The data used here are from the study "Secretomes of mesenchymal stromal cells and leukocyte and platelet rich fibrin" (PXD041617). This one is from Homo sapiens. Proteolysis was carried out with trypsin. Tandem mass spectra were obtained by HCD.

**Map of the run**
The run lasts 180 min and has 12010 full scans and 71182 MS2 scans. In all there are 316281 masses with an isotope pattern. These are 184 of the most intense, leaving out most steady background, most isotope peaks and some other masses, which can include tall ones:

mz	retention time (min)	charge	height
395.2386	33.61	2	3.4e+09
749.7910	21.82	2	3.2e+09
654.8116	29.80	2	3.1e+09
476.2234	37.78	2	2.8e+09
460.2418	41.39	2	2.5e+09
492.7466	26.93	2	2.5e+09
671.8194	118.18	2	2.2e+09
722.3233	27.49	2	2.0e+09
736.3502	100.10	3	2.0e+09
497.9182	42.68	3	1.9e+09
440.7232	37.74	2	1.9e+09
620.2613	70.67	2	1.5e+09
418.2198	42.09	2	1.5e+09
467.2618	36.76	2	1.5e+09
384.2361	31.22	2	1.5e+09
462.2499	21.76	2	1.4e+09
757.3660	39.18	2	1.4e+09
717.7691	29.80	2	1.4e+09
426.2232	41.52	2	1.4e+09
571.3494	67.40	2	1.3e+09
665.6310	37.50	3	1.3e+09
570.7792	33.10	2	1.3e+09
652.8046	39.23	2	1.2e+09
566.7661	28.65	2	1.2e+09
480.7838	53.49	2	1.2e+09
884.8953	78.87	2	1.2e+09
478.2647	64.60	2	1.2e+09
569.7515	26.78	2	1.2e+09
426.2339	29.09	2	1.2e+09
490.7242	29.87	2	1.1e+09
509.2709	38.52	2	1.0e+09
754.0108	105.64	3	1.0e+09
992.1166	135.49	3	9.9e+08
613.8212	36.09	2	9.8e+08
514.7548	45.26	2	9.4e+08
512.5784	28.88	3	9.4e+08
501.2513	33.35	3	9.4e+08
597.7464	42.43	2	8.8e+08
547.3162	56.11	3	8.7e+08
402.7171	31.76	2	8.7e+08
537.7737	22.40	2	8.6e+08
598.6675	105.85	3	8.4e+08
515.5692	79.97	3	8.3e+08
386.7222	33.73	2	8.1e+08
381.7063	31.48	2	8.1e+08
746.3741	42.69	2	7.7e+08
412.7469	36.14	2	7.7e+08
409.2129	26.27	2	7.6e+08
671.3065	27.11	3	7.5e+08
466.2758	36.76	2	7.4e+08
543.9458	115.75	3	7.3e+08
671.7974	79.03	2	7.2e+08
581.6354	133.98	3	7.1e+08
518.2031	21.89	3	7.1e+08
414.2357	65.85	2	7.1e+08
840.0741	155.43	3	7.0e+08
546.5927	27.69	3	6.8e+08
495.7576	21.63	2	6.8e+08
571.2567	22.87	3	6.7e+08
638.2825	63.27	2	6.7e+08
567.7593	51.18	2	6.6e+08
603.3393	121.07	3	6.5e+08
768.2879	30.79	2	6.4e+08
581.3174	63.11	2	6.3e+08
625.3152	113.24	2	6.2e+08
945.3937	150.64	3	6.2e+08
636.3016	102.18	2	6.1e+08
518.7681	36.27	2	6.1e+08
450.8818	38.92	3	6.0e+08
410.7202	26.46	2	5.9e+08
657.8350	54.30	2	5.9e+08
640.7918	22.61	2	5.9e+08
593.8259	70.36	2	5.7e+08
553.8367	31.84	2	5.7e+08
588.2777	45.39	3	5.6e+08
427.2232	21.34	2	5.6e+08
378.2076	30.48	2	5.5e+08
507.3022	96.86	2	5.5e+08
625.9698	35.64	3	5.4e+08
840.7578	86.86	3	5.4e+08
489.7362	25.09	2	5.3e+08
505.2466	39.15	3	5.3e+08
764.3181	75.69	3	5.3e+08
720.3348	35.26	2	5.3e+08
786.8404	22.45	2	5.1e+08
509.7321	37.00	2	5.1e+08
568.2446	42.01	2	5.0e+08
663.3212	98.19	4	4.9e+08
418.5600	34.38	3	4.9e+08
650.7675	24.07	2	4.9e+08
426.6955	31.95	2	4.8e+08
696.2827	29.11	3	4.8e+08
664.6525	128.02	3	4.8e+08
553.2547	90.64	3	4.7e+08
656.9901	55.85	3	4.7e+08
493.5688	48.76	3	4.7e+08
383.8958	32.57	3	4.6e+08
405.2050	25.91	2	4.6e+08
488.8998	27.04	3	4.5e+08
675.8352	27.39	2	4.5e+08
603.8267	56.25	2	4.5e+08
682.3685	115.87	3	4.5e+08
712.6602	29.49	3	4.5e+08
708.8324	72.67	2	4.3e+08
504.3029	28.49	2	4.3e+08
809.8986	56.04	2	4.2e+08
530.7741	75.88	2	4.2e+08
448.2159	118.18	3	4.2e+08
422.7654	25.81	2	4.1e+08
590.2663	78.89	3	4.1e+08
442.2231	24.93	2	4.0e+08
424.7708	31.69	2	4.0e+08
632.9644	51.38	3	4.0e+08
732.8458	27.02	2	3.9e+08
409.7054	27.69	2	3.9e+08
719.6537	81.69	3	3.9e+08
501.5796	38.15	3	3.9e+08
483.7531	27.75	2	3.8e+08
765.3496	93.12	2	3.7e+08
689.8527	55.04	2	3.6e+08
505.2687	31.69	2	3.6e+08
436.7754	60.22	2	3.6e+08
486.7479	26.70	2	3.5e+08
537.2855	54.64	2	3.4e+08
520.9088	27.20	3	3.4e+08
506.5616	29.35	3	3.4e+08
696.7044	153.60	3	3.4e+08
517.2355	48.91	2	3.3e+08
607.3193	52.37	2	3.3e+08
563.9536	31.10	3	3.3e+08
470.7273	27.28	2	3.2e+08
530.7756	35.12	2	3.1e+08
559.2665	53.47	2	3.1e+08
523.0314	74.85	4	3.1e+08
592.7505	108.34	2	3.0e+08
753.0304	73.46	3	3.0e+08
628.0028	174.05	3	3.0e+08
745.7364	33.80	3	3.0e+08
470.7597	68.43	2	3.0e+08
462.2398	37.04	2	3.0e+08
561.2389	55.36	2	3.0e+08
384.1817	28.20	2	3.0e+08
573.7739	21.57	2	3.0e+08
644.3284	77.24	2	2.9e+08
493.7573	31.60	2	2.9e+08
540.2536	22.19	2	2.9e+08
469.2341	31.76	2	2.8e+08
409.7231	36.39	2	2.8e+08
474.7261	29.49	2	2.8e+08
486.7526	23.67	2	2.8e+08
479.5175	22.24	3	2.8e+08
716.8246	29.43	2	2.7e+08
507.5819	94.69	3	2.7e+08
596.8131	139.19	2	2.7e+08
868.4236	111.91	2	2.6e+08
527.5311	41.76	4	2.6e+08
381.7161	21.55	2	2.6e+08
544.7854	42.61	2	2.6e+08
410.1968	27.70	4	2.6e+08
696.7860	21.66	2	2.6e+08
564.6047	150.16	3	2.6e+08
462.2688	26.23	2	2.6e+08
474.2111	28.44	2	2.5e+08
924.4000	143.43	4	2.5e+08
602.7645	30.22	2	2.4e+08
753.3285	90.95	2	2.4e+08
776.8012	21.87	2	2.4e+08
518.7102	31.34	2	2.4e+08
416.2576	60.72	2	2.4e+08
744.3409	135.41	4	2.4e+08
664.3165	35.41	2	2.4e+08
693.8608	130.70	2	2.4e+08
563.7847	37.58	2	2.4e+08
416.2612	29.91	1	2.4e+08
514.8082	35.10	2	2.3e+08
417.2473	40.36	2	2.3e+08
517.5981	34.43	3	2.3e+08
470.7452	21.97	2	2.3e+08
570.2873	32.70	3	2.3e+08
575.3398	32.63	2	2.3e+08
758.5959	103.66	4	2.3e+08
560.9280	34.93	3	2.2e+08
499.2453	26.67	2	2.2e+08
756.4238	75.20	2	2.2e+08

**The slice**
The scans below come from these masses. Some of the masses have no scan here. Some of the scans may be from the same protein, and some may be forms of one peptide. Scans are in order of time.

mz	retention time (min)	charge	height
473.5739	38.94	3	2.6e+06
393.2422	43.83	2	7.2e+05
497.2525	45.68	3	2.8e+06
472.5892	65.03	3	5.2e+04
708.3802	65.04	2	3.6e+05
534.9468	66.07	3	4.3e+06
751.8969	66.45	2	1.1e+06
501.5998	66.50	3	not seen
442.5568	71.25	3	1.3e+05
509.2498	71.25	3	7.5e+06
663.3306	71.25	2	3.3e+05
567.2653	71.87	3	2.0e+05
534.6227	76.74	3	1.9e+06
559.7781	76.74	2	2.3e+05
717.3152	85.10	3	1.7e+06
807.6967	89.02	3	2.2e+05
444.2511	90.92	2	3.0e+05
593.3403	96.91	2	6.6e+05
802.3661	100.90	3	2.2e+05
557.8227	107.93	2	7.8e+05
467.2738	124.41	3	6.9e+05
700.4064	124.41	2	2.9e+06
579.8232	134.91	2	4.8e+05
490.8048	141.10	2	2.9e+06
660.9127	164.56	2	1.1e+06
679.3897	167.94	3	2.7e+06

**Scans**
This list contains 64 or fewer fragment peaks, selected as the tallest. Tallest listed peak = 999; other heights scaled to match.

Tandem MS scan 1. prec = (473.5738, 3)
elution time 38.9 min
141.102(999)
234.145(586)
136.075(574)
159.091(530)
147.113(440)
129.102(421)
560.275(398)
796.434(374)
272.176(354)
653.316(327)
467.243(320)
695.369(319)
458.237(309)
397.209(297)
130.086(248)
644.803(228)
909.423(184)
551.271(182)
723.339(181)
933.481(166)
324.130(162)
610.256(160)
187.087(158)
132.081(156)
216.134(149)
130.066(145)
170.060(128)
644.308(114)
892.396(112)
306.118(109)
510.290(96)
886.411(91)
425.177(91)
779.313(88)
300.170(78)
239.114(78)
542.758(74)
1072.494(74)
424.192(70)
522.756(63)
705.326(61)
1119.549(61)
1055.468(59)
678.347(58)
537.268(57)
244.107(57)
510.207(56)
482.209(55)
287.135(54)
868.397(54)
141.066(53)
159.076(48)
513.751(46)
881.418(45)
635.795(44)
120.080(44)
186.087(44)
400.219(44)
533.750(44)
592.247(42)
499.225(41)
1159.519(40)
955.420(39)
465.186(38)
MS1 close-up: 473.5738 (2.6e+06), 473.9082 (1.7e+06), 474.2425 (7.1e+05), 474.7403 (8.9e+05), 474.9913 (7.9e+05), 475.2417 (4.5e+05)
Fragment annotation: 147.113 = y1 | 234.145 = y2 | 397.209 = y3 | 510.290 = y4 | 695.369 = y6 | 933.481 = y8 | 467.243 = y8^2+ | 1119.549 = y10 | 560.275 = y10^2+ | 653.316 = y11^2+ | 300.170 = b2 | 909.423 = b8 | 129.102 = y1-18 | 130.086 = y1-17 | 216.134 = y2-18 | 678.347 = y6-17 | 458.237 = y8-18^2+ | 522.756 = y9-18^2+ | 551.271 = y10-18^2+ | 644.308 = y11-18^2+ | 644.803 = y11-17^2+ | 892.396 = b8-17 | 272.176 = a2 | 141.066 = TG-18 internal | 159.076 = TG internal | 186.087 = GQ internal | 239.114 = HT internal | 244.107 = WG internal | 287.135 = TGQ internal | 306.118 = GEH-18 internal | 324.130 = GEH internal | 400.219 = TGQL internal | 424.192 = HTGQ internal | 425.177 = GEHT internal | 510.207 = WGEH internal | 136.075 = Imm-Y | 159.091 = Imm-W
Likeliest peptide: LWGEHTGQLYSK (99%)

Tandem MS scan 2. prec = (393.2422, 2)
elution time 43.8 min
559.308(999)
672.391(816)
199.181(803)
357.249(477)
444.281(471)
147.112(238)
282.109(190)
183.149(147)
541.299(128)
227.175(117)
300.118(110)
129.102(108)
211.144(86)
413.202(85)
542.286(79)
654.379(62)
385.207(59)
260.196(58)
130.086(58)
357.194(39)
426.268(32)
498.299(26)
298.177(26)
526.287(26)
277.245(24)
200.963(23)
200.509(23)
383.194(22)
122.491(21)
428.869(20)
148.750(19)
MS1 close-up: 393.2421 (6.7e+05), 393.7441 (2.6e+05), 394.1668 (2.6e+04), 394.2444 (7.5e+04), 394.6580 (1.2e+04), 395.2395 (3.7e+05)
Fragment annotation: 147.112 = y1 | 260.196 = y2 | 357.249 = y3 | 444.281 = y4 | 559.308 = y5 | 672.391 = y6 | 227.175 = b2 | 526.287 = b5 | 129.102 = y1-18 | 130.086 = y1-17 | 426.268 = y4-18 | 541.299 = y5-18 | 542.286 = y5-17 | 654.379 = y6-18 | 199.181 = a2 | 183.149 = PI-28 internal | 211.144 = PI internal | 282.109 = DSP-18 internal | 298.177 = SPI internal | 300.118 = DSP internal | 413.202 = LDSP internal
Likeliest peptide: LLDSPIK (99%)

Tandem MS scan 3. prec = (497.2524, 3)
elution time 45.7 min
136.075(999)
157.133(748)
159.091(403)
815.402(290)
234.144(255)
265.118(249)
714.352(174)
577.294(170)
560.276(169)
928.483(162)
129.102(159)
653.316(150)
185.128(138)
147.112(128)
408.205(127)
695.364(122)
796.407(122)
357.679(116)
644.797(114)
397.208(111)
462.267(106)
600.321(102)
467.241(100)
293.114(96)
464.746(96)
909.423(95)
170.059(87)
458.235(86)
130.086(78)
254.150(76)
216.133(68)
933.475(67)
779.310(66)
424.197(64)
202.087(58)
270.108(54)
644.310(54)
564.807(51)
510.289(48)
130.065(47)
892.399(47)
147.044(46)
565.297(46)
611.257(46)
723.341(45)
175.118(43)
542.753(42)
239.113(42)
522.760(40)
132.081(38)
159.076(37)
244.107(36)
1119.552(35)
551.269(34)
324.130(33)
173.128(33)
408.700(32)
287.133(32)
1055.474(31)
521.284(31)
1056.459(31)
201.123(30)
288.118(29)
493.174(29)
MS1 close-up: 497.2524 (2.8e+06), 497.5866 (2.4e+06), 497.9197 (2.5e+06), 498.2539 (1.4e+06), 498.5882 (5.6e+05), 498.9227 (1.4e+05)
Against scan 1, this peptide measures about 71.04 Da heavier. Shared peaks include scan 1's y3, y4, y6, y8, y8^2+, y10, y10^2+ and y11^2+.
Fragment annotation: 147.112 = y1 | 234.144 = y2 | 397.208 = y3 | 510.289 = y4 | 695.364 = y6 | 796.407 = y7 | 933.475 = y8 | 467.241 = y8^2+ | 1119.552 = y10 | 560.276 = y10^2+ | 653.316 = y11^2+ | 185.128 = b2 | 129.102 = y1-18 | 130.086 = y1-17 | 216.133 = y2-18 | 458.235 = y8-18^2+ | 522.760 = y9-18^2+ | 551.269 = y10-18^2+ | 644.310 = y11-18^2+ | 644.797 = y11-17^2+ | 157.133 = a2 | 159.076 = TG internal | 239.113 = HT internal | 244.107 = WG internal | 287.133 = TGQ internal | 324.130 = GEH internal | 136.075 = Imm-Y | 159.091 = Imm-W
Likeliest peptide: ALWGEHTGQLYSK (99%)

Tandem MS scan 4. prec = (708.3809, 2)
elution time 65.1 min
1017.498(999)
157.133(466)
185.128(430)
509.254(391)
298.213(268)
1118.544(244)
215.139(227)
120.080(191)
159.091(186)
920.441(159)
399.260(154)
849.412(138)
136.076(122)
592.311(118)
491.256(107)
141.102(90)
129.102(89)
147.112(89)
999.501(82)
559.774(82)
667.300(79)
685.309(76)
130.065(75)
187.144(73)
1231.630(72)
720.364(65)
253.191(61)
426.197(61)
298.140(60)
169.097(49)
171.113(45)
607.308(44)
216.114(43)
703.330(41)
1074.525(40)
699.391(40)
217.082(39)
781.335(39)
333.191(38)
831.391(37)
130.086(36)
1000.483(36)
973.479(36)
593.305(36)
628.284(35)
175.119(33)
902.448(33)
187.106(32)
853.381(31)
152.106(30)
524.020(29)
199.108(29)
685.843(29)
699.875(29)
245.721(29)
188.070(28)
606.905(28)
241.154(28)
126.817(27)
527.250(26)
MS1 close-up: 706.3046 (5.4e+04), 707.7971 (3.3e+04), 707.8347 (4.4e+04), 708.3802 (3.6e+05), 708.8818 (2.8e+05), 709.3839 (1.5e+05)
Fragment annotation: 147.112 = y1 | 333.191 = y2 | 491.256 = y4 | 592.311 = y5 | 720.364 = y6 | 849.412 = y7 | 920.441 = y8 | 1017.498 = y9 | 509.254 = y9^2+ | 1118.544 = y10 | 559.774 = y10^2+ | 1231.630 = y11 | 185.128 = b2 | 298.213 = b3 | 399.260 = b4 | 129.102 = y1-18 | 130.086 = y1-17 | 703.330 = y6-17 | 831.391 = y7-18 | 1000.483 = y9-17 | 607.308 = y11-18^2+ | 157.133 = a2 | 699.875 = prec-17^2+ | 141.102 = PA-28 internal | 169.097 = PA internal | 171.113 = TP-28 internal | 187.144 = LT-28 internal | 199.108 = TP internal | 215.139 = LT internal | 298.140 = PAE internal | 426.197 = PAEQ internal | 159.091 = Imm-W
Likeliest peptide: ALLTPAEQTGTWK (99%)

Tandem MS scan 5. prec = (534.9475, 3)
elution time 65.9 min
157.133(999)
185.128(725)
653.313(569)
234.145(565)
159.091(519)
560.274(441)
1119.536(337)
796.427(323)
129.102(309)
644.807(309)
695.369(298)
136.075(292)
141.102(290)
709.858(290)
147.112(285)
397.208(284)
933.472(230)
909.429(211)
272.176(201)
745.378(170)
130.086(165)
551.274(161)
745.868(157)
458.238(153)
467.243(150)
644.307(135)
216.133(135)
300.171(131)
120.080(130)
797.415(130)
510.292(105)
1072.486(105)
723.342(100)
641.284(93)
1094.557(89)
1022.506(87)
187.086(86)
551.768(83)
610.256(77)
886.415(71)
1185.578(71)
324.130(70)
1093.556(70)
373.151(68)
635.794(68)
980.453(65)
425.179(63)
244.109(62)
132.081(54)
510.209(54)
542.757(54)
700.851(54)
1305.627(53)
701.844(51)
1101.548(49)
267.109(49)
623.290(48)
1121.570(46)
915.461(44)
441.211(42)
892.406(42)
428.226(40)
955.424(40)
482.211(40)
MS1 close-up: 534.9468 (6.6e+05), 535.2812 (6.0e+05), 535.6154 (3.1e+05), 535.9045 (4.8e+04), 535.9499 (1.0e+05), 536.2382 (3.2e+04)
Relative to scan 3, this peptide measures about 113.09 Da heavier. Recurring here: that scan's y3, y4, y6, y8, y8^2+, y10, y10^2+ and y11^2+.
Fragment annotation: 147.112 = y1 | 234.145 = y2 | 397.208 = y3 | 510.292 = y4 | 695.369 = y6 | 796.427 = y7 | 933.472 = y8 | 467.243 = y8^2+ | 1119.536 = y10 | 560.274 = y10^2+ | 1305.627 = y11 | 653.313 = y11^2+ | 709.858 = y12^2+ | 745.378 = y13^2+ | 185.128 = b2 | 1093.556 = b10 | 129.102 = y1-18 | 130.086 = y1-17 | 216.133 = y2-18 | 915.461 = y8-18 | 458.238 = y8-18^2+ | 1101.548 = y10-18 | 551.274 = y10-18^2+ | 551.768 = y10-17^2+ | 644.307 = y11-18^2+ | 644.807 = y11-17^2+ | 700.851 = y12-18^2+ | 157.133 = a2 | 244.109 = WG internal | 267.109 = EH internal | 272.176 = LW-28 internal | 300.171 = LW internal | 324.130 = GEH internal | 373.151 = WGE internal | 425.179 = GEHT internal | 428.226 = ALWG internal | 510.209 = WGEH internal | 136.075 = Imm-Y | 159.091 = Imm-W | 1094.557 = b10 13C
Likeliest peptide: LALWGEHTGQLYSK (99%)

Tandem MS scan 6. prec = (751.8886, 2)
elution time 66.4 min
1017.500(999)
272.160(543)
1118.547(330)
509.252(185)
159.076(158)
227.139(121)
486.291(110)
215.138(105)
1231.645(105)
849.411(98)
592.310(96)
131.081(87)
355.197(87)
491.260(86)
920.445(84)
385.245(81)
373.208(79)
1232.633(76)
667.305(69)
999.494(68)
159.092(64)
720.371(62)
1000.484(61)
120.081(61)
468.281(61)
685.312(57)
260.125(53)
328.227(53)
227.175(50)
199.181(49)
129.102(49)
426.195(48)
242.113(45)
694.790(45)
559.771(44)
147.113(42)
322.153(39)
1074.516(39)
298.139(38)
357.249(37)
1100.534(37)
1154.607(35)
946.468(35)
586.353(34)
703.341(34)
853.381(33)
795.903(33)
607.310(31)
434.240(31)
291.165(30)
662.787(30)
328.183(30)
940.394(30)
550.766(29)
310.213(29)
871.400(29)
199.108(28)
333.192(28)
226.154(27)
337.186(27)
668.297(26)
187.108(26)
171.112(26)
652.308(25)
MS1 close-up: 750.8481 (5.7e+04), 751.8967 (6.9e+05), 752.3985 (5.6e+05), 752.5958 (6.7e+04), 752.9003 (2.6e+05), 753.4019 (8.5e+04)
Compared with scan 4, the neutral mass is about 87.02 Da heavier. Shared peaks include that scan's y6, y7, y8, y9, y9^2+, y10, y10^2+ and y11.
Fragment annotation: 147.113 = y1 | 333.192 = y2 | 434.240 = y3 | 491.260 = y4 | 592.310 = y5 | 720.371 = y6 | 849.411 = y7 | 920.445 = y8 | 1017.500 = y9 | 509.252 = y9^2+ | 1118.547 = y10 | 559.771 = y10^2+ | 1231.645 = y11 | 159.076 = b2 | 272.160 = b3 | 385.245 = b4 | 486.291 = b5 | 129.102 = y1-18 | 703.341 = y6-17 | 999.494 = y9-18 | 1000.484 = y9-17 | 1100.534 = y10-18 | 550.766 = y10-18^2+ | 607.310 = y11-18^2+ | 468.281 = b5-18 | 131.081 = a2 | 357.249 = a4 | 171.112 = TP-28 internal | 199.108 = TP internal | 199.181 = LL-28 internal | 215.138 = LT internal | 227.175 = LL internal | 242.113 = TGT-18 internal | 260.125 = TGT internal | 298.139 = PAE internal | 426.195 = PAEQ internal | 159.092 = Imm-W
Likeliest peptide: SALLTPAEQTGTWK (90%)

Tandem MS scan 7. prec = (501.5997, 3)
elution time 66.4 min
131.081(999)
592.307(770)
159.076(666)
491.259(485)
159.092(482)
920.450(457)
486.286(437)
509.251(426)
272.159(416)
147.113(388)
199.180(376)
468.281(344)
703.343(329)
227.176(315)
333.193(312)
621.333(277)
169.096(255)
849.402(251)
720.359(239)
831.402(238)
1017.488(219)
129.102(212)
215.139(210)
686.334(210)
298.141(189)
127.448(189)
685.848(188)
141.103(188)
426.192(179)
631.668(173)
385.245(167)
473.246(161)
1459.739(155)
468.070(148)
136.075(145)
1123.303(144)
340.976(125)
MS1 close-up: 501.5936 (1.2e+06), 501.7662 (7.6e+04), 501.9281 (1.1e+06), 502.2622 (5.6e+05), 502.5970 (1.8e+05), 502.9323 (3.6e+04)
Same neutral mass as scan 6, in a different charge state and at about the same time. The peaks in common include scan 6's y2, y4, y5, y6, y7, y8, y9 and y9^2+.
Fragment annotation: 147.113 = y1 | 333.193 = y2 | 491.259 = y4 | 592.307 = y5 | 720.359 = y6 | 849.402 = y7 | 920.450 = y8 | 1017.488 = y9 | 509.251 = y9^2+ | 159.076 = b2 | 272.159 = b3 | 385.245 = b4 | 486.286 = b5 | 129.102 = y1-18 | 473.246 = y4-18 | 703.343 = y6-17 | 831.402 = y7-18 | 468.281 = b5-18 | 131.081 = a2 | 141.103 = PA-28 internal | 169.096 = PA internal | 199.180 = LL-28 internal | 215.139 = LT internal | 227.176 = LL internal | 159.092 = Imm-W
Likeliest peptide: SALLTPAEQTGTWK (99%)

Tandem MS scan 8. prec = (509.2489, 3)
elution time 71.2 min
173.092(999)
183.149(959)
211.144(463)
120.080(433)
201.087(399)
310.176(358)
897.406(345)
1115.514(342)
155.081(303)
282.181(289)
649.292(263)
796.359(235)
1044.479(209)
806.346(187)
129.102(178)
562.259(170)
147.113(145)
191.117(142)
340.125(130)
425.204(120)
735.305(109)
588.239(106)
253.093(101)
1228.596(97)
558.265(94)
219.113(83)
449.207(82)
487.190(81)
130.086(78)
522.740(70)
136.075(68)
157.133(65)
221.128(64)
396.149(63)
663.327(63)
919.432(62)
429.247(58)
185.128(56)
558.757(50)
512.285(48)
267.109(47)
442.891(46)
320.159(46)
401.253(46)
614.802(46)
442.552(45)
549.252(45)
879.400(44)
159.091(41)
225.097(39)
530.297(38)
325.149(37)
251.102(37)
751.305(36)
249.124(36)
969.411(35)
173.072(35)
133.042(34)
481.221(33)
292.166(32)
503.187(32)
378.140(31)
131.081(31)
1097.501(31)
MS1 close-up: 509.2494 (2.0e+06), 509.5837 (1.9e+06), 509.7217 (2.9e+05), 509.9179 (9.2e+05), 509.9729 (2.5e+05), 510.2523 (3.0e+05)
Fragment annotation: 147.113 = y1 | 310.176 = y2 | 425.204 = y3 | 562.259 = y4 | 649.292 = y5 | 325.149 = y5^2+ | 796.359 = y6 | 897.406 = y7 | 449.207 = y7^2+ | 1044.479 = y8 | 522.740 = y8^2+ | 1115.514 = y9 | 558.265 = y9^2+ | 1228.596 = y10 | 614.802 = y10^2+ | 663.327 = y11^2+ | 442.552 = y11^3+ | 201.087 = b2 | 129.102 = y1-18 | 130.086 = y1-17 | 292.166 = y2-18 | 879.400 = y7-18 | 1097.501 = y9-18 | 549.252 = y9-18^2+ | 173.092 = a2 | 157.133 = LA-28 internal | 183.149 = PL-28 internal | 185.128 = LA internal | 191.117 = AF-28 internal | 211.144 = PL internal | 219.113 = AF internal | 221.128 = FT-28 internal | 225.097 = SH internal | 249.124 = FT internal | 253.093 = HD internal | 282.181 = PLA internal | 320.159 = AFT internal | 340.125 = SHD internal | 429.247 = PLAF internal | 487.190 = FSHD internal | 503.187 = SHDY internal | 530.297 = PLAFT internal | 120.080 = Imm-F | 136.075 = Imm-Y
Likeliest peptide: AEPLAFTFSHDYK (99%)

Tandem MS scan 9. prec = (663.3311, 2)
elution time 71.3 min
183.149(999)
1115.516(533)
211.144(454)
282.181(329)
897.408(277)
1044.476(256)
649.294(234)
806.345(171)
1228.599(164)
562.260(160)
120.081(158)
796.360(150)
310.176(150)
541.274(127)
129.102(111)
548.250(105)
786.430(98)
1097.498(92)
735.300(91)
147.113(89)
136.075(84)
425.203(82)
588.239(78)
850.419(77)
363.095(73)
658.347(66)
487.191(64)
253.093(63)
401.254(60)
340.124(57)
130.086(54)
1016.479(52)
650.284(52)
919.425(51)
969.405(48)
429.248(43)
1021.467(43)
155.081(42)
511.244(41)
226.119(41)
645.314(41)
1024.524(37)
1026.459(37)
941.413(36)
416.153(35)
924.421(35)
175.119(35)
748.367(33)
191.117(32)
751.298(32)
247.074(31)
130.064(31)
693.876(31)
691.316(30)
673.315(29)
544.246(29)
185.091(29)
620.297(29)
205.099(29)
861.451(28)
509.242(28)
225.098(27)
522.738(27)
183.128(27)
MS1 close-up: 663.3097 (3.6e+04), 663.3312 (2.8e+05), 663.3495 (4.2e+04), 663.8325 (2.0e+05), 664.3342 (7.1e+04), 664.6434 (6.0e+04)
Compared with scan 8, the neutral mass is about 200.08 Da lighter. The two peak together, so the shorter may have broken off the longer in the ion source. The peaks in common include that scan's y4, y5, y6, y7, y8, y8^2+, y9 and y10.
Fragment annotation: 147.113 = y1 | 310.176 = y2 | 425.203 = y3 | 562.260 = y4 | 649.294 = y5 | 796.360 = y6 | 897.408 = y7 | 1044.476 = y8 | 522.738 = y8^2+ | 1115.516 = y9 | 1228.599 = y10 | 211.144 = b2 | 282.181 = b3 | 429.248 = b4 | 1016.479 = b9 | 129.102 = y1-18 | 130.086 = y1-17 | 544.246 = y4-18 | 1026.459 = y8-18 | 1097.498 = y9-18 | 183.149 = a2 | 401.254 = a4 | 225.098 = SH internal | 253.093 = HD internal | 340.124 = SHD internal | 416.153 = HDY internal | 487.191 = FSHD internal | 120.081 = Imm-F | 136.075 = Imm-Y
Likeliest peptide: PLAFTFSHDYK (99%)

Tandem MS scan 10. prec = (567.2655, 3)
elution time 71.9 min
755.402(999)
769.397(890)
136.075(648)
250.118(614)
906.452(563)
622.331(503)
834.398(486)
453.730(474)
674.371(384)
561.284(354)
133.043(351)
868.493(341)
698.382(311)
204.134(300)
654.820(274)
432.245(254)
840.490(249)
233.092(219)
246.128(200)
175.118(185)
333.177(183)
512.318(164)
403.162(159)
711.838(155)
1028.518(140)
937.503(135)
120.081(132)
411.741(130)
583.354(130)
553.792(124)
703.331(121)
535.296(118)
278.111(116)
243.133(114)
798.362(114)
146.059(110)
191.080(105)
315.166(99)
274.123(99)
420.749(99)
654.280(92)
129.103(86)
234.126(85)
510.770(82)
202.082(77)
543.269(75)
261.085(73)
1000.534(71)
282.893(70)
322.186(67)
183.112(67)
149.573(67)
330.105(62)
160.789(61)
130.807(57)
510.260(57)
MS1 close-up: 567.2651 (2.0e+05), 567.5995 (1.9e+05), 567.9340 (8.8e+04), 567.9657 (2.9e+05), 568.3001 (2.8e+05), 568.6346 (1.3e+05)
Fragment annotation: 175.118 = y1 | 322.186 = y2 | 535.296 = y4 | 622.331 = y5 | 769.397 = y6 | 906.452 = y7 | 453.730 = y7^2+ | 553.792 = y9^2+ | 654.820 = y11^2+ | 711.838 = y12^2+ | 278.111 = b2 | 703.331 = y12-17^2+ | 261.085 = b2-17 | 250.118 = a2 | 202.082 = NS internal | 120.081 = Imm-F | 136.075 = Imm-Y
Likeliest peptide: NYNSDSLHFSNVFR (99%)

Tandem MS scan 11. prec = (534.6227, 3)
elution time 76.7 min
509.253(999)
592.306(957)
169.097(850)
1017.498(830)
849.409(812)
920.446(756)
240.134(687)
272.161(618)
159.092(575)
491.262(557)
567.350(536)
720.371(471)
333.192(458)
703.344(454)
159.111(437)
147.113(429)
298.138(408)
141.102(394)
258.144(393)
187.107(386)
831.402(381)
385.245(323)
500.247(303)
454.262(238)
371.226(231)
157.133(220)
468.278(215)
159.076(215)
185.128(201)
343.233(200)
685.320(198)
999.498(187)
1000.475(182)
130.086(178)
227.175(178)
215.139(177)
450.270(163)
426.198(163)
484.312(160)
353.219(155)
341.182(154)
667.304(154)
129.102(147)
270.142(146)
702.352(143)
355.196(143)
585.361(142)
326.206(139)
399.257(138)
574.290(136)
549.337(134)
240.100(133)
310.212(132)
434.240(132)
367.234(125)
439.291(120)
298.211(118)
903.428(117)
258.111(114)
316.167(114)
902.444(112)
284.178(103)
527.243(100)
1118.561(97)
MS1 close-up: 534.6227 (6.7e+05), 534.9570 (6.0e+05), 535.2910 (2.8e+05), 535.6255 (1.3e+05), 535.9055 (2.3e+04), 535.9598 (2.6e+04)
Relative to scan 7, the neutral mass is about 99.07 Da heavier. Shared peaks include that scan's y2, y4, y5, y6, y7, y8, y9 and y9^2+. Shifted by that mass: scan 7's b2 to 258.144 (b3 here), b3 to 371.226 (b4 here), b4 to 484.312 (b5 here), b5 to 585.361 (b6 here).
Fragment annotation: 147.113 = y1 | 333.192 = y2 | 434.240 = y3 | 491.262 = y4 | 592.306 = y5 | 720.371 = y6 | 849.409 = y7 | 920.446 = y8 | 1017.498 = y9 | 509.253 = y9^2+ | 187.107 = b2 | 258.144 = b3 | 371.226 = b4 | 484.312 = b5 | 585.361 = b6 | 129.102 = y1-18 | 130.086 = y1-17 | 316.167 = y2-17 | 702.352 = y6-18 | 703.344 = y6-17 | 831.402 = y7-18 | 902.444 = y8-18 | 903.428 = y8-17 | 999.498 = y9-18 | 1000.475 = y9-17 | 500.247 = y9-18^2+ | 169.097 = b2-18 | 240.134 = b3-18 | 353.219 = b4-18 | 567.350 = b6-18 | 159.111 = a2 | 343.233 = a4 | 157.133 = AL-28 internal | 159.076 = SA internal | 185.128 = AL internal | 215.139 = LT internal | 227.175 = LL internal | 270.142 = TPA internal | 272.161 = SAL internal | 298.138 = PAE internal | 298.211 = ALL internal | 385.245 = SALL internal | 399.257 = ALLT internal | 426.198 = PAEQ internal | 527.243 = PAEQT internal | 159.092 = Imm-W
Likeliest peptide: VSALLTPAEQTGTWK (99%)

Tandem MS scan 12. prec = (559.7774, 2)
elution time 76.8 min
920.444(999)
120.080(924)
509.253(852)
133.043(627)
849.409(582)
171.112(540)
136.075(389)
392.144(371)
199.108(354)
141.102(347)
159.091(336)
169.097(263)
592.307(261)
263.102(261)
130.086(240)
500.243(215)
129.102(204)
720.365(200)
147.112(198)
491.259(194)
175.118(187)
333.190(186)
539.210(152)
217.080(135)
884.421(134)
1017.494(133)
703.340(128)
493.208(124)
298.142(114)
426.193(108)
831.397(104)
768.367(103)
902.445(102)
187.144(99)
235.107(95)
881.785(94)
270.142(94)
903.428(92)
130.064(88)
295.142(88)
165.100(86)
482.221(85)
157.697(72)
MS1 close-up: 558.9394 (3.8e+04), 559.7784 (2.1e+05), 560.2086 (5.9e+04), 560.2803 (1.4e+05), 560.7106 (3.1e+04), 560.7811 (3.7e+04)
Against scan 4, this peptide measures about 297.21 Da lighter. The peaks in common include scan 4's y2, y4, y5, y6, y7, y8, y9 and y9^2+.
Fragment annotation: 147.112 = y1 | 333.190 = y2 | 491.259 = y4 | 592.307 = y5 | 720.365 = y6 | 849.409 = y7 | 920.444 = y8 | 1017.494 = y9 | 509.253 = y9^2+ | 199.108 = b2 | 270.142 = b3 | 129.102 = y1-18 | 130.086 = y1-17 | 703.340 = y6-17 | 831.397 = y7-18 | 903.428 = y8-17 | 500.243 = y9-18^2+ | 171.112 = a2 | 141.102 = PA-28 internal | 169.097 = PA internal | 426.193 = PAEQ internal | 159.091 = Imm-W
Likeliest peptide: TPAEQTGTWK (99%)

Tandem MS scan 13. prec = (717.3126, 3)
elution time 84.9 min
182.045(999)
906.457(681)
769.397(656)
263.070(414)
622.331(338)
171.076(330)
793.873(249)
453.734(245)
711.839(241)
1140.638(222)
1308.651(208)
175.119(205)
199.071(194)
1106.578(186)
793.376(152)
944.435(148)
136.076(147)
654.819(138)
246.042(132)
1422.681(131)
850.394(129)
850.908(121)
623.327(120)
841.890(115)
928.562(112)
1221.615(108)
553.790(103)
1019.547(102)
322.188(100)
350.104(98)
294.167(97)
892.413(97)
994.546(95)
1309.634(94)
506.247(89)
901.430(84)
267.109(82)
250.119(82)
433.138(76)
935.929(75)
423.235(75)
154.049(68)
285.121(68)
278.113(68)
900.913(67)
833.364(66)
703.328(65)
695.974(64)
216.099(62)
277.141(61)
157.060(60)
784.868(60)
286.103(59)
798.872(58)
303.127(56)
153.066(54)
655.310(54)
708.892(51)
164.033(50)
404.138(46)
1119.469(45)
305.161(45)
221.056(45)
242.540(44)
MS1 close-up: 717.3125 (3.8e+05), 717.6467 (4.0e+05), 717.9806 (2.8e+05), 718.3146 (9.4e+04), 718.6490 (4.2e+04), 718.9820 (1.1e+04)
Against scan 10, the neutral mass is about 450.14 Da heavier. Shared peaks include scan 10's y2, y5, y6, y7, y7^2+, y9^2+, y11^2+ and y12^2+.
Fragment annotation: 175.119 = y1 | 322.188 = y2 | 622.331 = y5 | 769.397 = y6 | 906.457 = y7 | 453.734 = y7^2+ | 1019.547 = y8 | 1106.578 = y9 | 553.790 = y9^2+ | 1221.615 = y10 | 1308.651 = y11 | 654.819 = y11^2+ | 1422.681 = y12 | 711.839 = y12^2+ | 793.376 = y13^2+ | 850.394 = y14^2+ | 900.913 = y15^2+ | 944.435 = y16^2+ | 263.070 = b2 | 350.104 = b3 | 305.161 = y2-17 | 703.328 = y12-17^2+ | 784.868 = y13-17^2+ | 841.890 = y14-17^2+ | 892.413 = y15-17^2+ | 935.929 = y16-17^2+ | 199.071 = b2-64 | 286.103 = b3-64 | 433.138 = b4-18 | 216.099 = TN internal | 250.119 = NY-28 internal | 278.113 = NY internal | 136.076 = Imm-Y | 793.873 = y13^2+ 13C
Likeliest peptide: DM(+15.99)STNYNSDSLHFSNVFR (99%)

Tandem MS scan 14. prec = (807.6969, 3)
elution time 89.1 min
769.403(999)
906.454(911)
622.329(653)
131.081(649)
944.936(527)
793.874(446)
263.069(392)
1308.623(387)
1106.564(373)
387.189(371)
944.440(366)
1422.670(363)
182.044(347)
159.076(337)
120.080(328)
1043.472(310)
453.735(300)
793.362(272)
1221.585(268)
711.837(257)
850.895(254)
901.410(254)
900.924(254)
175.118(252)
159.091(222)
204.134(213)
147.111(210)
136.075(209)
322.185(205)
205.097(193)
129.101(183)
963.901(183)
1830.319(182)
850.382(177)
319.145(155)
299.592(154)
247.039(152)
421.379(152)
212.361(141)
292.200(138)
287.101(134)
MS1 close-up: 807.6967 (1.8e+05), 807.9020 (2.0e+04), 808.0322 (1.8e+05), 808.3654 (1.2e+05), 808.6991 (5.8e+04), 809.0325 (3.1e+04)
Compared with scan 13, this peptide measures about 271.15 Da heavier. Shared peaks include scan 13's y9, y11, y12, y12^2+, y13^2+, y14^2+, y15^2+ and y16^2+.
Fragment annotation: 175.118 = y1 | 322.185 = y2 | 622.329 = y5 | 769.403 = y6 | 906.454 = y7 | 453.735 = y7^2+ | 1106.564 = y9 | 1221.585 = y10 | 1308.623 = y11 | 1422.670 = y12 | 711.837 = y12^2+ | 793.362 = y13^2+ | 850.382 = y14^2+ | 900.924 = y15^2+ | 944.440 = y16^2+ | 159.076 = b2 | 387.189 = b4 | 131.081 = a2 | 263.069 = DM(+15.99) internal | 120.080 = Imm-F | 136.075 = Imm-Y | 944.936 = y16^2+ 13C
Likeliest peptide: SAIDM(+15.99)STNYNSDSLHFSNVFR (99%)

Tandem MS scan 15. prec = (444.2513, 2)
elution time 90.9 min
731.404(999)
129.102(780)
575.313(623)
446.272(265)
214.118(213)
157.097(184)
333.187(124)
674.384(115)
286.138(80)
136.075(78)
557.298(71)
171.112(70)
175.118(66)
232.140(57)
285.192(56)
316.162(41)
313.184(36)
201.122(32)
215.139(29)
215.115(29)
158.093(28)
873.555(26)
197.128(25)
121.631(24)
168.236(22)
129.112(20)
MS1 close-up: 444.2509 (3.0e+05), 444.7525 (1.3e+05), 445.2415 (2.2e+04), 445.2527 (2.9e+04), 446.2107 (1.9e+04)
Fragment annotation: 175.118 = y1 | 232.140 = y2 | 333.187 = y3 | 446.272 = y4 | 575.313 = y5 | 674.384 = y6 | 731.404 = y7 | 157.097 = b1 | 214.118 = b2 | 313.184 = b3 | 158.093 = y1-17 | 215.115 = y2-17 | 316.162 = y3-17 | 557.298 = y5-18 | 129.102 = a1 | 285.192 = a3 | 197.128 = LT-18 internal | 215.139 = LT internal | 286.138 = GVE internal | 129.112 = Imm-R
Likeliest peptide: (+43.01)-IGVELTGR (90%)

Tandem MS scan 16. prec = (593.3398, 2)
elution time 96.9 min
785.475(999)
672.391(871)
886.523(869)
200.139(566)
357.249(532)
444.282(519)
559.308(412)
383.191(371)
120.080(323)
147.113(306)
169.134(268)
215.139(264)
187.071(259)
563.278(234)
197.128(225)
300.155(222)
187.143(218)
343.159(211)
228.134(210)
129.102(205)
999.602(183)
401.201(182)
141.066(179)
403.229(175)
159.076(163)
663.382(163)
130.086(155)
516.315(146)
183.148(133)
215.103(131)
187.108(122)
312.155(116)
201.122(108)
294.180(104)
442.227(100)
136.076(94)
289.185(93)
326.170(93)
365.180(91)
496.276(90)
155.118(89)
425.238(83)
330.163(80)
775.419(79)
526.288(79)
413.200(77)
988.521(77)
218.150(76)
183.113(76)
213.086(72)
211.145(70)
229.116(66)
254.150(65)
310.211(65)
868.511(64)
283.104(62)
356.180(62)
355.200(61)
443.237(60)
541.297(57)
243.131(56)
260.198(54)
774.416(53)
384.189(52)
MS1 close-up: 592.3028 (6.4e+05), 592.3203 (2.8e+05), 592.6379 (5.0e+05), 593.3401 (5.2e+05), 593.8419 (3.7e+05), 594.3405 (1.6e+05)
Compared with scan 2, this peptide measures about 400.20 Da heavier. Recurring here: that scan's y1, y2, y3, y4, y5 and y6.
Fragment annotation: 147.113 = y1 | 260.198 = y2 | 357.249 = y3 | 444.282 = y4 | 559.308 = y5 | 672.391 = y6 | 785.475 = y7 | 886.523 = y8 | 999.602 = y9 | 187.071 = b2 | 300.155 = b3 | 401.201 = b4 | 129.102 = y1-18 | 130.086 = y1-17 | 541.297 = y5-18 | 868.511 = y8-18 | 383.191 = b4-18 | 496.276 = b5-18 | 159.076 = a2 | 183.148 = PI-28 internal | 187.143 = LT-28 internal | 197.128 = LT-18 internal | 201.122 = DL-28 internal | 211.145 = PI internal | 215.139 = LT internal | 229.116 = DL internal | 312.155 = DLT-18 internal | 330.163 = DLT internal | 413.200 = LDSP internal
Likeliest peptide: ADLTLLDSPIK (99%)

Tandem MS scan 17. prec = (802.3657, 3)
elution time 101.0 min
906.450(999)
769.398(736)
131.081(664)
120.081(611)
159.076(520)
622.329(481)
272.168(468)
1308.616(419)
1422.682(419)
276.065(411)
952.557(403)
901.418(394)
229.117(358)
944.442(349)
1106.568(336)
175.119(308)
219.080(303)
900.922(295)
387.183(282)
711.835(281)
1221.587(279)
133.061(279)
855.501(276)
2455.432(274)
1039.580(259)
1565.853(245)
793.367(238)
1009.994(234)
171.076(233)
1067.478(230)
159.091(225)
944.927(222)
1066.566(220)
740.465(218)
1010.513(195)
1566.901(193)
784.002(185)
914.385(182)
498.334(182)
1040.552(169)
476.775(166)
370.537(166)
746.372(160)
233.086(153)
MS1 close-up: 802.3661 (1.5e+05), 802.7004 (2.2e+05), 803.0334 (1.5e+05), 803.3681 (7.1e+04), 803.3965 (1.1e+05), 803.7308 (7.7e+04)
Compared with scan 14, the neutral mass is about 15.99 Da lighter. Shared peaks include that scan's y9, y10, y11, y12, y12^2+, y13^2+, y15^2+ and y16^2+.
Fragment annotation: 175.119 = y1 | 622.329 = y5 | 769.398 = y6 | 906.450 = y7 | 1106.568 = y9 | 1221.587 = y10 | 1308.616 = y11 | 1422.682 = y12 | 711.835 = y12^2+ | 793.367 = y13^2+ | 900.922 = y15^2+ | 944.442 = y16^2+ | 1067.478 = y18^2+ | 159.076 = b2 | 387.183 = b4 | 131.081 = a2 | 219.080 = MS internal | 229.117 = ID internal | 120.081 = Imm-F | 901.418 = y15^2+ 13C
Likeliest peptide: SAIDMSTNYNSDSLHFSNVFR (99%)

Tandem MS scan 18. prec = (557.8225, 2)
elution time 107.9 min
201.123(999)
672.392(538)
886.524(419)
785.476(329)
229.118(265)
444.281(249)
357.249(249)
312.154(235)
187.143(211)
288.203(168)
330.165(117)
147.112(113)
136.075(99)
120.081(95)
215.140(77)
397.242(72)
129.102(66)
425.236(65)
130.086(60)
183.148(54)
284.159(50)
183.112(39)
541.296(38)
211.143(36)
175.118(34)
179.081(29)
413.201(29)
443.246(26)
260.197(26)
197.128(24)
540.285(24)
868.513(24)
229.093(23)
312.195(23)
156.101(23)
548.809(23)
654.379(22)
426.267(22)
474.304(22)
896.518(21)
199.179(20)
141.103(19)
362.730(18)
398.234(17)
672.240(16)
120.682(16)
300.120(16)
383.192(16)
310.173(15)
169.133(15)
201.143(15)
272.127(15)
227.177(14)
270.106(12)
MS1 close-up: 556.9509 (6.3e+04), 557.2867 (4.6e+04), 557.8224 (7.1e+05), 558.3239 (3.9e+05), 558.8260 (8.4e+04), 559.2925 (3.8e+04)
Relative to scan 16, this peptide measures about 71.03 Da lighter. Recurring here: that scan's y1, y2, y3, y4, y6, y7 and y8. Shifted by that mass: that scan's b3 to 229.118 (b2 here), b4 to 330.165 (b3 here).
Fragment annotation: 147.112 = y1 | 260.197 = y2 | 357.249 = y3 | 444.281 = y4 | 672.392 = y6 | 785.476 = y7 | 886.524 = y8 | 229.118 = b2 | 330.165 = b3 | 443.246 = b4 | 129.102 = y1-18 | 130.086 = y1-17 | 426.267 = y4-18 | 541.296 = y5-18 | 654.379 = y6-18 | 868.513 = y8-18 | 312.154 = b3-18 | 425.236 = b4-18 | 201.123 = a2 | 183.148 = PI-28 internal | 187.143 = LT-28 internal | 197.128 = LT-18 internal | 199.179 = LL-28 internal | 211.143 = PI internal | 215.140 = LT internal | 227.177 = LL internal | 300.120 = DSP internal | 413.201 = LDSP internal
Likeliest peptide: DLTLLDSPIK (99%)

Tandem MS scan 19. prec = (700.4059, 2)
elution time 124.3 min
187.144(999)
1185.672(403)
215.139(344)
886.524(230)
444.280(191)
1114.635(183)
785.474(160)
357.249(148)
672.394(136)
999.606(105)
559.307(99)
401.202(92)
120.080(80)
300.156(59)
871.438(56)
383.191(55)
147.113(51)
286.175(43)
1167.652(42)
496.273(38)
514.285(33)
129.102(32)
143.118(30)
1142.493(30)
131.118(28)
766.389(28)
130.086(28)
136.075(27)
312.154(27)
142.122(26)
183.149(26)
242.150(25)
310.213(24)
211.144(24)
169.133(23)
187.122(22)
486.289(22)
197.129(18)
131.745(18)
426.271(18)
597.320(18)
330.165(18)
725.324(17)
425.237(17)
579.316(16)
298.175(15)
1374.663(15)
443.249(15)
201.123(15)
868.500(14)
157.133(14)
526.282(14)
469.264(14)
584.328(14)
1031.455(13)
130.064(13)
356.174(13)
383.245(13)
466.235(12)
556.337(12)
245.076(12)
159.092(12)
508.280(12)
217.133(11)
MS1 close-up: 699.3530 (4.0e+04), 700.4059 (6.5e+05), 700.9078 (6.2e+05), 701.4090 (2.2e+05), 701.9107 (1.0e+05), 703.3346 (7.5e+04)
Relative to scan 16, the neutral mass is about 214.13 Da heavier. Shared peaks include scan 16's y1, y3, y4, y5, y6, y7, y8 and y9. Moved by the same mass: scan 16's b2 to 401.202 (b4 here), b3 to 514.285 (b5 here).
Fragment annotation: 147.113 = y1 | 357.249 = y3 | 444.280 = y4 | 559.307 = y5 | 672.394 = y6 | 785.474 = y7 | 886.524 = y8 | 999.606 = y9 | 1114.635 = y10 | 1185.672 = y11 | 215.139 = b2 | 286.175 = b3 | 401.202 = b4 | 514.285 = b5 | 129.102 = y1-18 | 130.086 = y1-17 | 426.271 = y4-18 | 1167.652 = y11-18 | 584.328 = y11-18^2+ | 197.129 = b2-18 | 383.191 = b4-18 | 496.273 = b5-18 | 597.320 = b6-18 | 187.144 = a2 | 486.289 = a5 | 183.149 = PI-28 internal | 211.144 = PI internal | 298.175 = SPI internal | 300.156 = LAD internal | 312.154 = DLT-18 internal | 330.165 = DLT internal | 443.249 = DLTL internal
Likeliest peptide: TLADLTLLDSPIK (99%)

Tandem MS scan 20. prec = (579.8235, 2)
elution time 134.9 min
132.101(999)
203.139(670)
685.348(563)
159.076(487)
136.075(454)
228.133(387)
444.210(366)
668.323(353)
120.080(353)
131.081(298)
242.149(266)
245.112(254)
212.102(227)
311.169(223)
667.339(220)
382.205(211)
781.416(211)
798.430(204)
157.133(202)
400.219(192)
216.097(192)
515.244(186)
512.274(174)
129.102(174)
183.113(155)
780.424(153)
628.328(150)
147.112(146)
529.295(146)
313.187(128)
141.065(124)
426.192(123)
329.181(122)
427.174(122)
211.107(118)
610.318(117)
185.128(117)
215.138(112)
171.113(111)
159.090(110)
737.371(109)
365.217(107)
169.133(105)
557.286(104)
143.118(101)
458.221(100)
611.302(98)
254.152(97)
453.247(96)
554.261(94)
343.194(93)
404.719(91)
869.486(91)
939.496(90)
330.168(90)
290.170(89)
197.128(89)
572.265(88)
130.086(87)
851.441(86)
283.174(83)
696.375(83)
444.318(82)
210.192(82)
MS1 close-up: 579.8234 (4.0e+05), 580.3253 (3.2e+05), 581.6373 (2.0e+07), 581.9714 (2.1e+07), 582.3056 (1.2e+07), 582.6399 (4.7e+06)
Fragment annotation: 132.101 = y1 | 203.139 = y2 | 290.170 = y3 | 228.133 = b2 | 329.181 = b3 | 444.210 = b4 | 557.286 = b5 | 628.328 = b6 | 685.348 = b7 | 798.430 = b8 | 185.128 = y2-18 | 343.194 = y4-18 | 211.107 = b2-17 | 311.169 = b3-18 | 426.192 = b4-18 | 427.174 = b4-17 | 610.318 = b6-18 | 611.302 = b6-17 | 667.339 = b7-18 | 668.323 = b7-17 | 780.424 = b8-18 | 781.416 = b8-17 | 529.295 = a5 | 131.081 = AS-28 internal | 141.065 = AS-18 internal | 143.118 = GL-28 internal | 159.076 = AS internal | 171.113 = GL internal | 216.097 = NT internal | 242.149 = IAG internal | 313.187 = AGLA internal
Likeliest peptide: LNTDIAGLASAI (99%)

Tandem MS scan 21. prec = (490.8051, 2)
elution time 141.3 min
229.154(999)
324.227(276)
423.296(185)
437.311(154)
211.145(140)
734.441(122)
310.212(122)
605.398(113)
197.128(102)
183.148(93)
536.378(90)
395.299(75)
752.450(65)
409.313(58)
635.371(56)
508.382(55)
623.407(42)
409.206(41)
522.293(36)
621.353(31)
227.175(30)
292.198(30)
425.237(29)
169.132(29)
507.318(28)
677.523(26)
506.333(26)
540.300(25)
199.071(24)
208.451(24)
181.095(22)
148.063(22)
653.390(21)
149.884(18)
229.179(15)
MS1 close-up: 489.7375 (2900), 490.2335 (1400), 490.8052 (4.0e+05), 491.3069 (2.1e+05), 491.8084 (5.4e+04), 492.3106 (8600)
Fragment annotation: 229.154 = y2 | 197.128 = b2 | 310.212 = b3 | 423.296 = b4 | 536.378 = b5 | 623.407 = b6 | 752.450 = b7 | 211.145 = y2-18 | 540.300 = y5-18 | 653.390 = y6-18 | 292.198 = b3-18 | 605.398 = b6-18 | 734.441 = b7-18 | 169.132 = a2 | 395.299 = a4 | 508.382 = a5 | 227.175 = LL internal | 324.227 = PLL internal | 437.311 = PLLL internal
Likeliest peptide: VPLLLSEPI (99%)

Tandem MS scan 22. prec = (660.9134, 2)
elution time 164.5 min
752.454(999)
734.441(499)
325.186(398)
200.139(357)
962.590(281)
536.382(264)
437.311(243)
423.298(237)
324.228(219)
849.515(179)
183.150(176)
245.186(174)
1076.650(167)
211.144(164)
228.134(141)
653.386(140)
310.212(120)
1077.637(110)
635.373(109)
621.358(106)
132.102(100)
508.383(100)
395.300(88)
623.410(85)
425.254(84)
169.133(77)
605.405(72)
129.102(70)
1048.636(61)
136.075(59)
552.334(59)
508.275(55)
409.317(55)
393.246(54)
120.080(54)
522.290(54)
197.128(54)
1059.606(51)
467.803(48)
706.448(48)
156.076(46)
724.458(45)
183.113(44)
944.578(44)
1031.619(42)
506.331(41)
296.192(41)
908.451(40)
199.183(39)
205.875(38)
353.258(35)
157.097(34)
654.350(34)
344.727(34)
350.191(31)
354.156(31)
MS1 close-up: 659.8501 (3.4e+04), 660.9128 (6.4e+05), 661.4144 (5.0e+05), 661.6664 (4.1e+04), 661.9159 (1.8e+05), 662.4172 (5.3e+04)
Against scan 21, this peptide measures about 340.22 Da heavier. Shared peaks include scan 21's b2, b3, b4, b5, b6 and b7.
Fragment annotation: 132.102 = y1 | 245.186 = y2 | 197.128 = b2 | 310.212 = b3 | 423.298 = b4 | 536.382 = b5 | 623.410 = b6 | 752.454 = b7 | 849.515 = b8 | 962.590 = b9 | 1076.650 = b10 | 552.334 = y5-17 | 605.405 = b6-18 | 734.441 = b7-18 | 944.578 = b9-18 | 1059.606 = b10-17 | 169.133 = a2 | 395.300 = a4 | 508.383 = a5 | 724.458 = a7 | 1048.636 = a10 | 183.150 = PL-28 internal | 200.139 = IN-28 internal | 211.144 = PL internal | 228.134 = IN internal | 324.228 = PLL internal | 325.186 = PIN internal | 437.311 = PLLL internal | 653.386 = PLLLSE internal
Likeliest peptide: VPLLLSEPINII (98%)

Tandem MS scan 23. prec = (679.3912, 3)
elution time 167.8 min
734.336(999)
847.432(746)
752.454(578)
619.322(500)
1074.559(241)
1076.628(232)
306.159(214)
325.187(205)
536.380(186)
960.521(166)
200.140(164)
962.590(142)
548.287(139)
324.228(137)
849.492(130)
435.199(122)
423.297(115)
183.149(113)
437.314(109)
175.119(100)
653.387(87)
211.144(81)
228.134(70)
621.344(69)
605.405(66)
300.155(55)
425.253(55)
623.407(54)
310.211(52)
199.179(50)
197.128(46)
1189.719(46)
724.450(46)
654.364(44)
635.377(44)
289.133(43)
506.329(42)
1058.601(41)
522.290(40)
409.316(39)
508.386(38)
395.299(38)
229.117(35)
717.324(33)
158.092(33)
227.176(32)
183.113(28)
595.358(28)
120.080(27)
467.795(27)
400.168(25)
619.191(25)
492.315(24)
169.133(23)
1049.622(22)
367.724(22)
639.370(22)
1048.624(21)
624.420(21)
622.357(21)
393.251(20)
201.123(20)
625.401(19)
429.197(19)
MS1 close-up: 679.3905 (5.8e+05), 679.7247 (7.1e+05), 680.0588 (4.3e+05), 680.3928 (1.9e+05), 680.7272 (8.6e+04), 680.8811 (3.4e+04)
Compared with scan 22, this peptide measures about 715.34 Da heavier. The peaks in common include that scan's b2, b3, b4, b5, b6, b7, b9 and b10. Shifted by that mass: scan 22's y1 to 847.432 (y7 here), y2 to 960.521 (y8 here).
Fragment annotation: 175.119 = y1 | 306.159 = y2 | 435.199 = y3 | 548.287 = y4 | 619.322 = y5 | 847.432 = y7 | 960.521 = y8 | 1074.559 = y9 | 197.128 = b2 | 310.211 = b3 | 423.297 = b4 | 536.380 = b5 | 623.407 = b6 | 752.454 = b7 | 962.590 = b9 | 1076.628 = b10 | 1189.719 = b11 | 158.092 = y1-17 | 289.133 = y2-17 | 717.324 = y6-17 | 605.405 = b6-18 | 169.133 = a2 | 395.299 = a4 | 508.386 = a5 | 183.113 = LS-18 internal | 183.149 = PL-28 internal | 199.179 = LL-28 internal | 200.140 = IN-28 internal | 201.123 = LS internal | 211.144 = PL internal | 227.176 = LL internal | 228.134 = IN internal | 229.117 = ID internal | 300.155 = IDA internal | 324.228 = PLL internal | 325.187 = PIN internal | 429.197 = DALE internal | 437.314 = PLLL internal | 653.387 = PLLLSE internal
Likeliest peptide: VPLLLSEPINIIDALEMR (90%)

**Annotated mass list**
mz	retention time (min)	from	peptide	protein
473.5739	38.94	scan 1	LWGEHTGQLYSK	APOB
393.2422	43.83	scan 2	LLDSPIK	APOB (or a close relative)
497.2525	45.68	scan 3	ALWGEHTGQLYSK	APOB
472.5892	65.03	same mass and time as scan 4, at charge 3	ALLTPAEQTGTWK	APOB
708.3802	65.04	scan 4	ALLTPAEQTGTWK	APOB
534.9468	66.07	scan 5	LALWGEHTGQLYSK	APOB
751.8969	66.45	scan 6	SALLTPAEQTGTWK	APOB
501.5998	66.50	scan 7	SALLTPAEQTGTWK	APOB
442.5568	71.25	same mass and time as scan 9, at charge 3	PLAFTFSHDYK	APOB
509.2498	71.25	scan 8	AEPLAFTFSHDYK	APOB
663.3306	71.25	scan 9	PLAFTFSHDYK	APOB
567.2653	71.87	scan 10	NYNSDSLHFSNVFR	APOB
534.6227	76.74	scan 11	VSALLTPAEQTGTWK	APOB
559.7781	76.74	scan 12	TPAEQTGTWK	APOB
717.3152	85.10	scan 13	DM(+15.99)STNYNSDSLHFSNVFR	APOB
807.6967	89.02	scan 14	SAIDM(+15.99)STNYNSDSLHFSNVFR	APOB
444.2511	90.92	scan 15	(+43.01)-IGVELTGR	APOB
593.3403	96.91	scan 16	ADLTLLDSPIK	APOB
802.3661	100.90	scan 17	SAIDMSTNYNSDSLHFSNVFR	APOB
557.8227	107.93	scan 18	DLTLLDSPIK	APOB
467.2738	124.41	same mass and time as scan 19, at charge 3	TLADLTLLDSPIK	APOB
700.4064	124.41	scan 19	TLADLTLLDSPIK	APOB
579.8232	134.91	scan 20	LNTDIAGLASAI	APOB
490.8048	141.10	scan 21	VPLLLSEPI	APOB
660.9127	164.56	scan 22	VPLLLSEPINII	APOB
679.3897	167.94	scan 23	VPLLLSEPINIIDALEMR	APOB

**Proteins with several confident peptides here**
- Scans 1, 2, 3, 4, 5, 6, 7, 8, 9, 10, 11, 12, 13, 14, 15, 16, 17, 18, 19, 20, 21, 22 and 23: 21 peptides of Apolipoprotein B-100 (APOB, P04114). These scans cover residues 1868-1897, 1917-1930, 1935-1947, 1968-1982 and 2005-2043 of its 4563 residues. 1 of the peptides could also come from a close relative.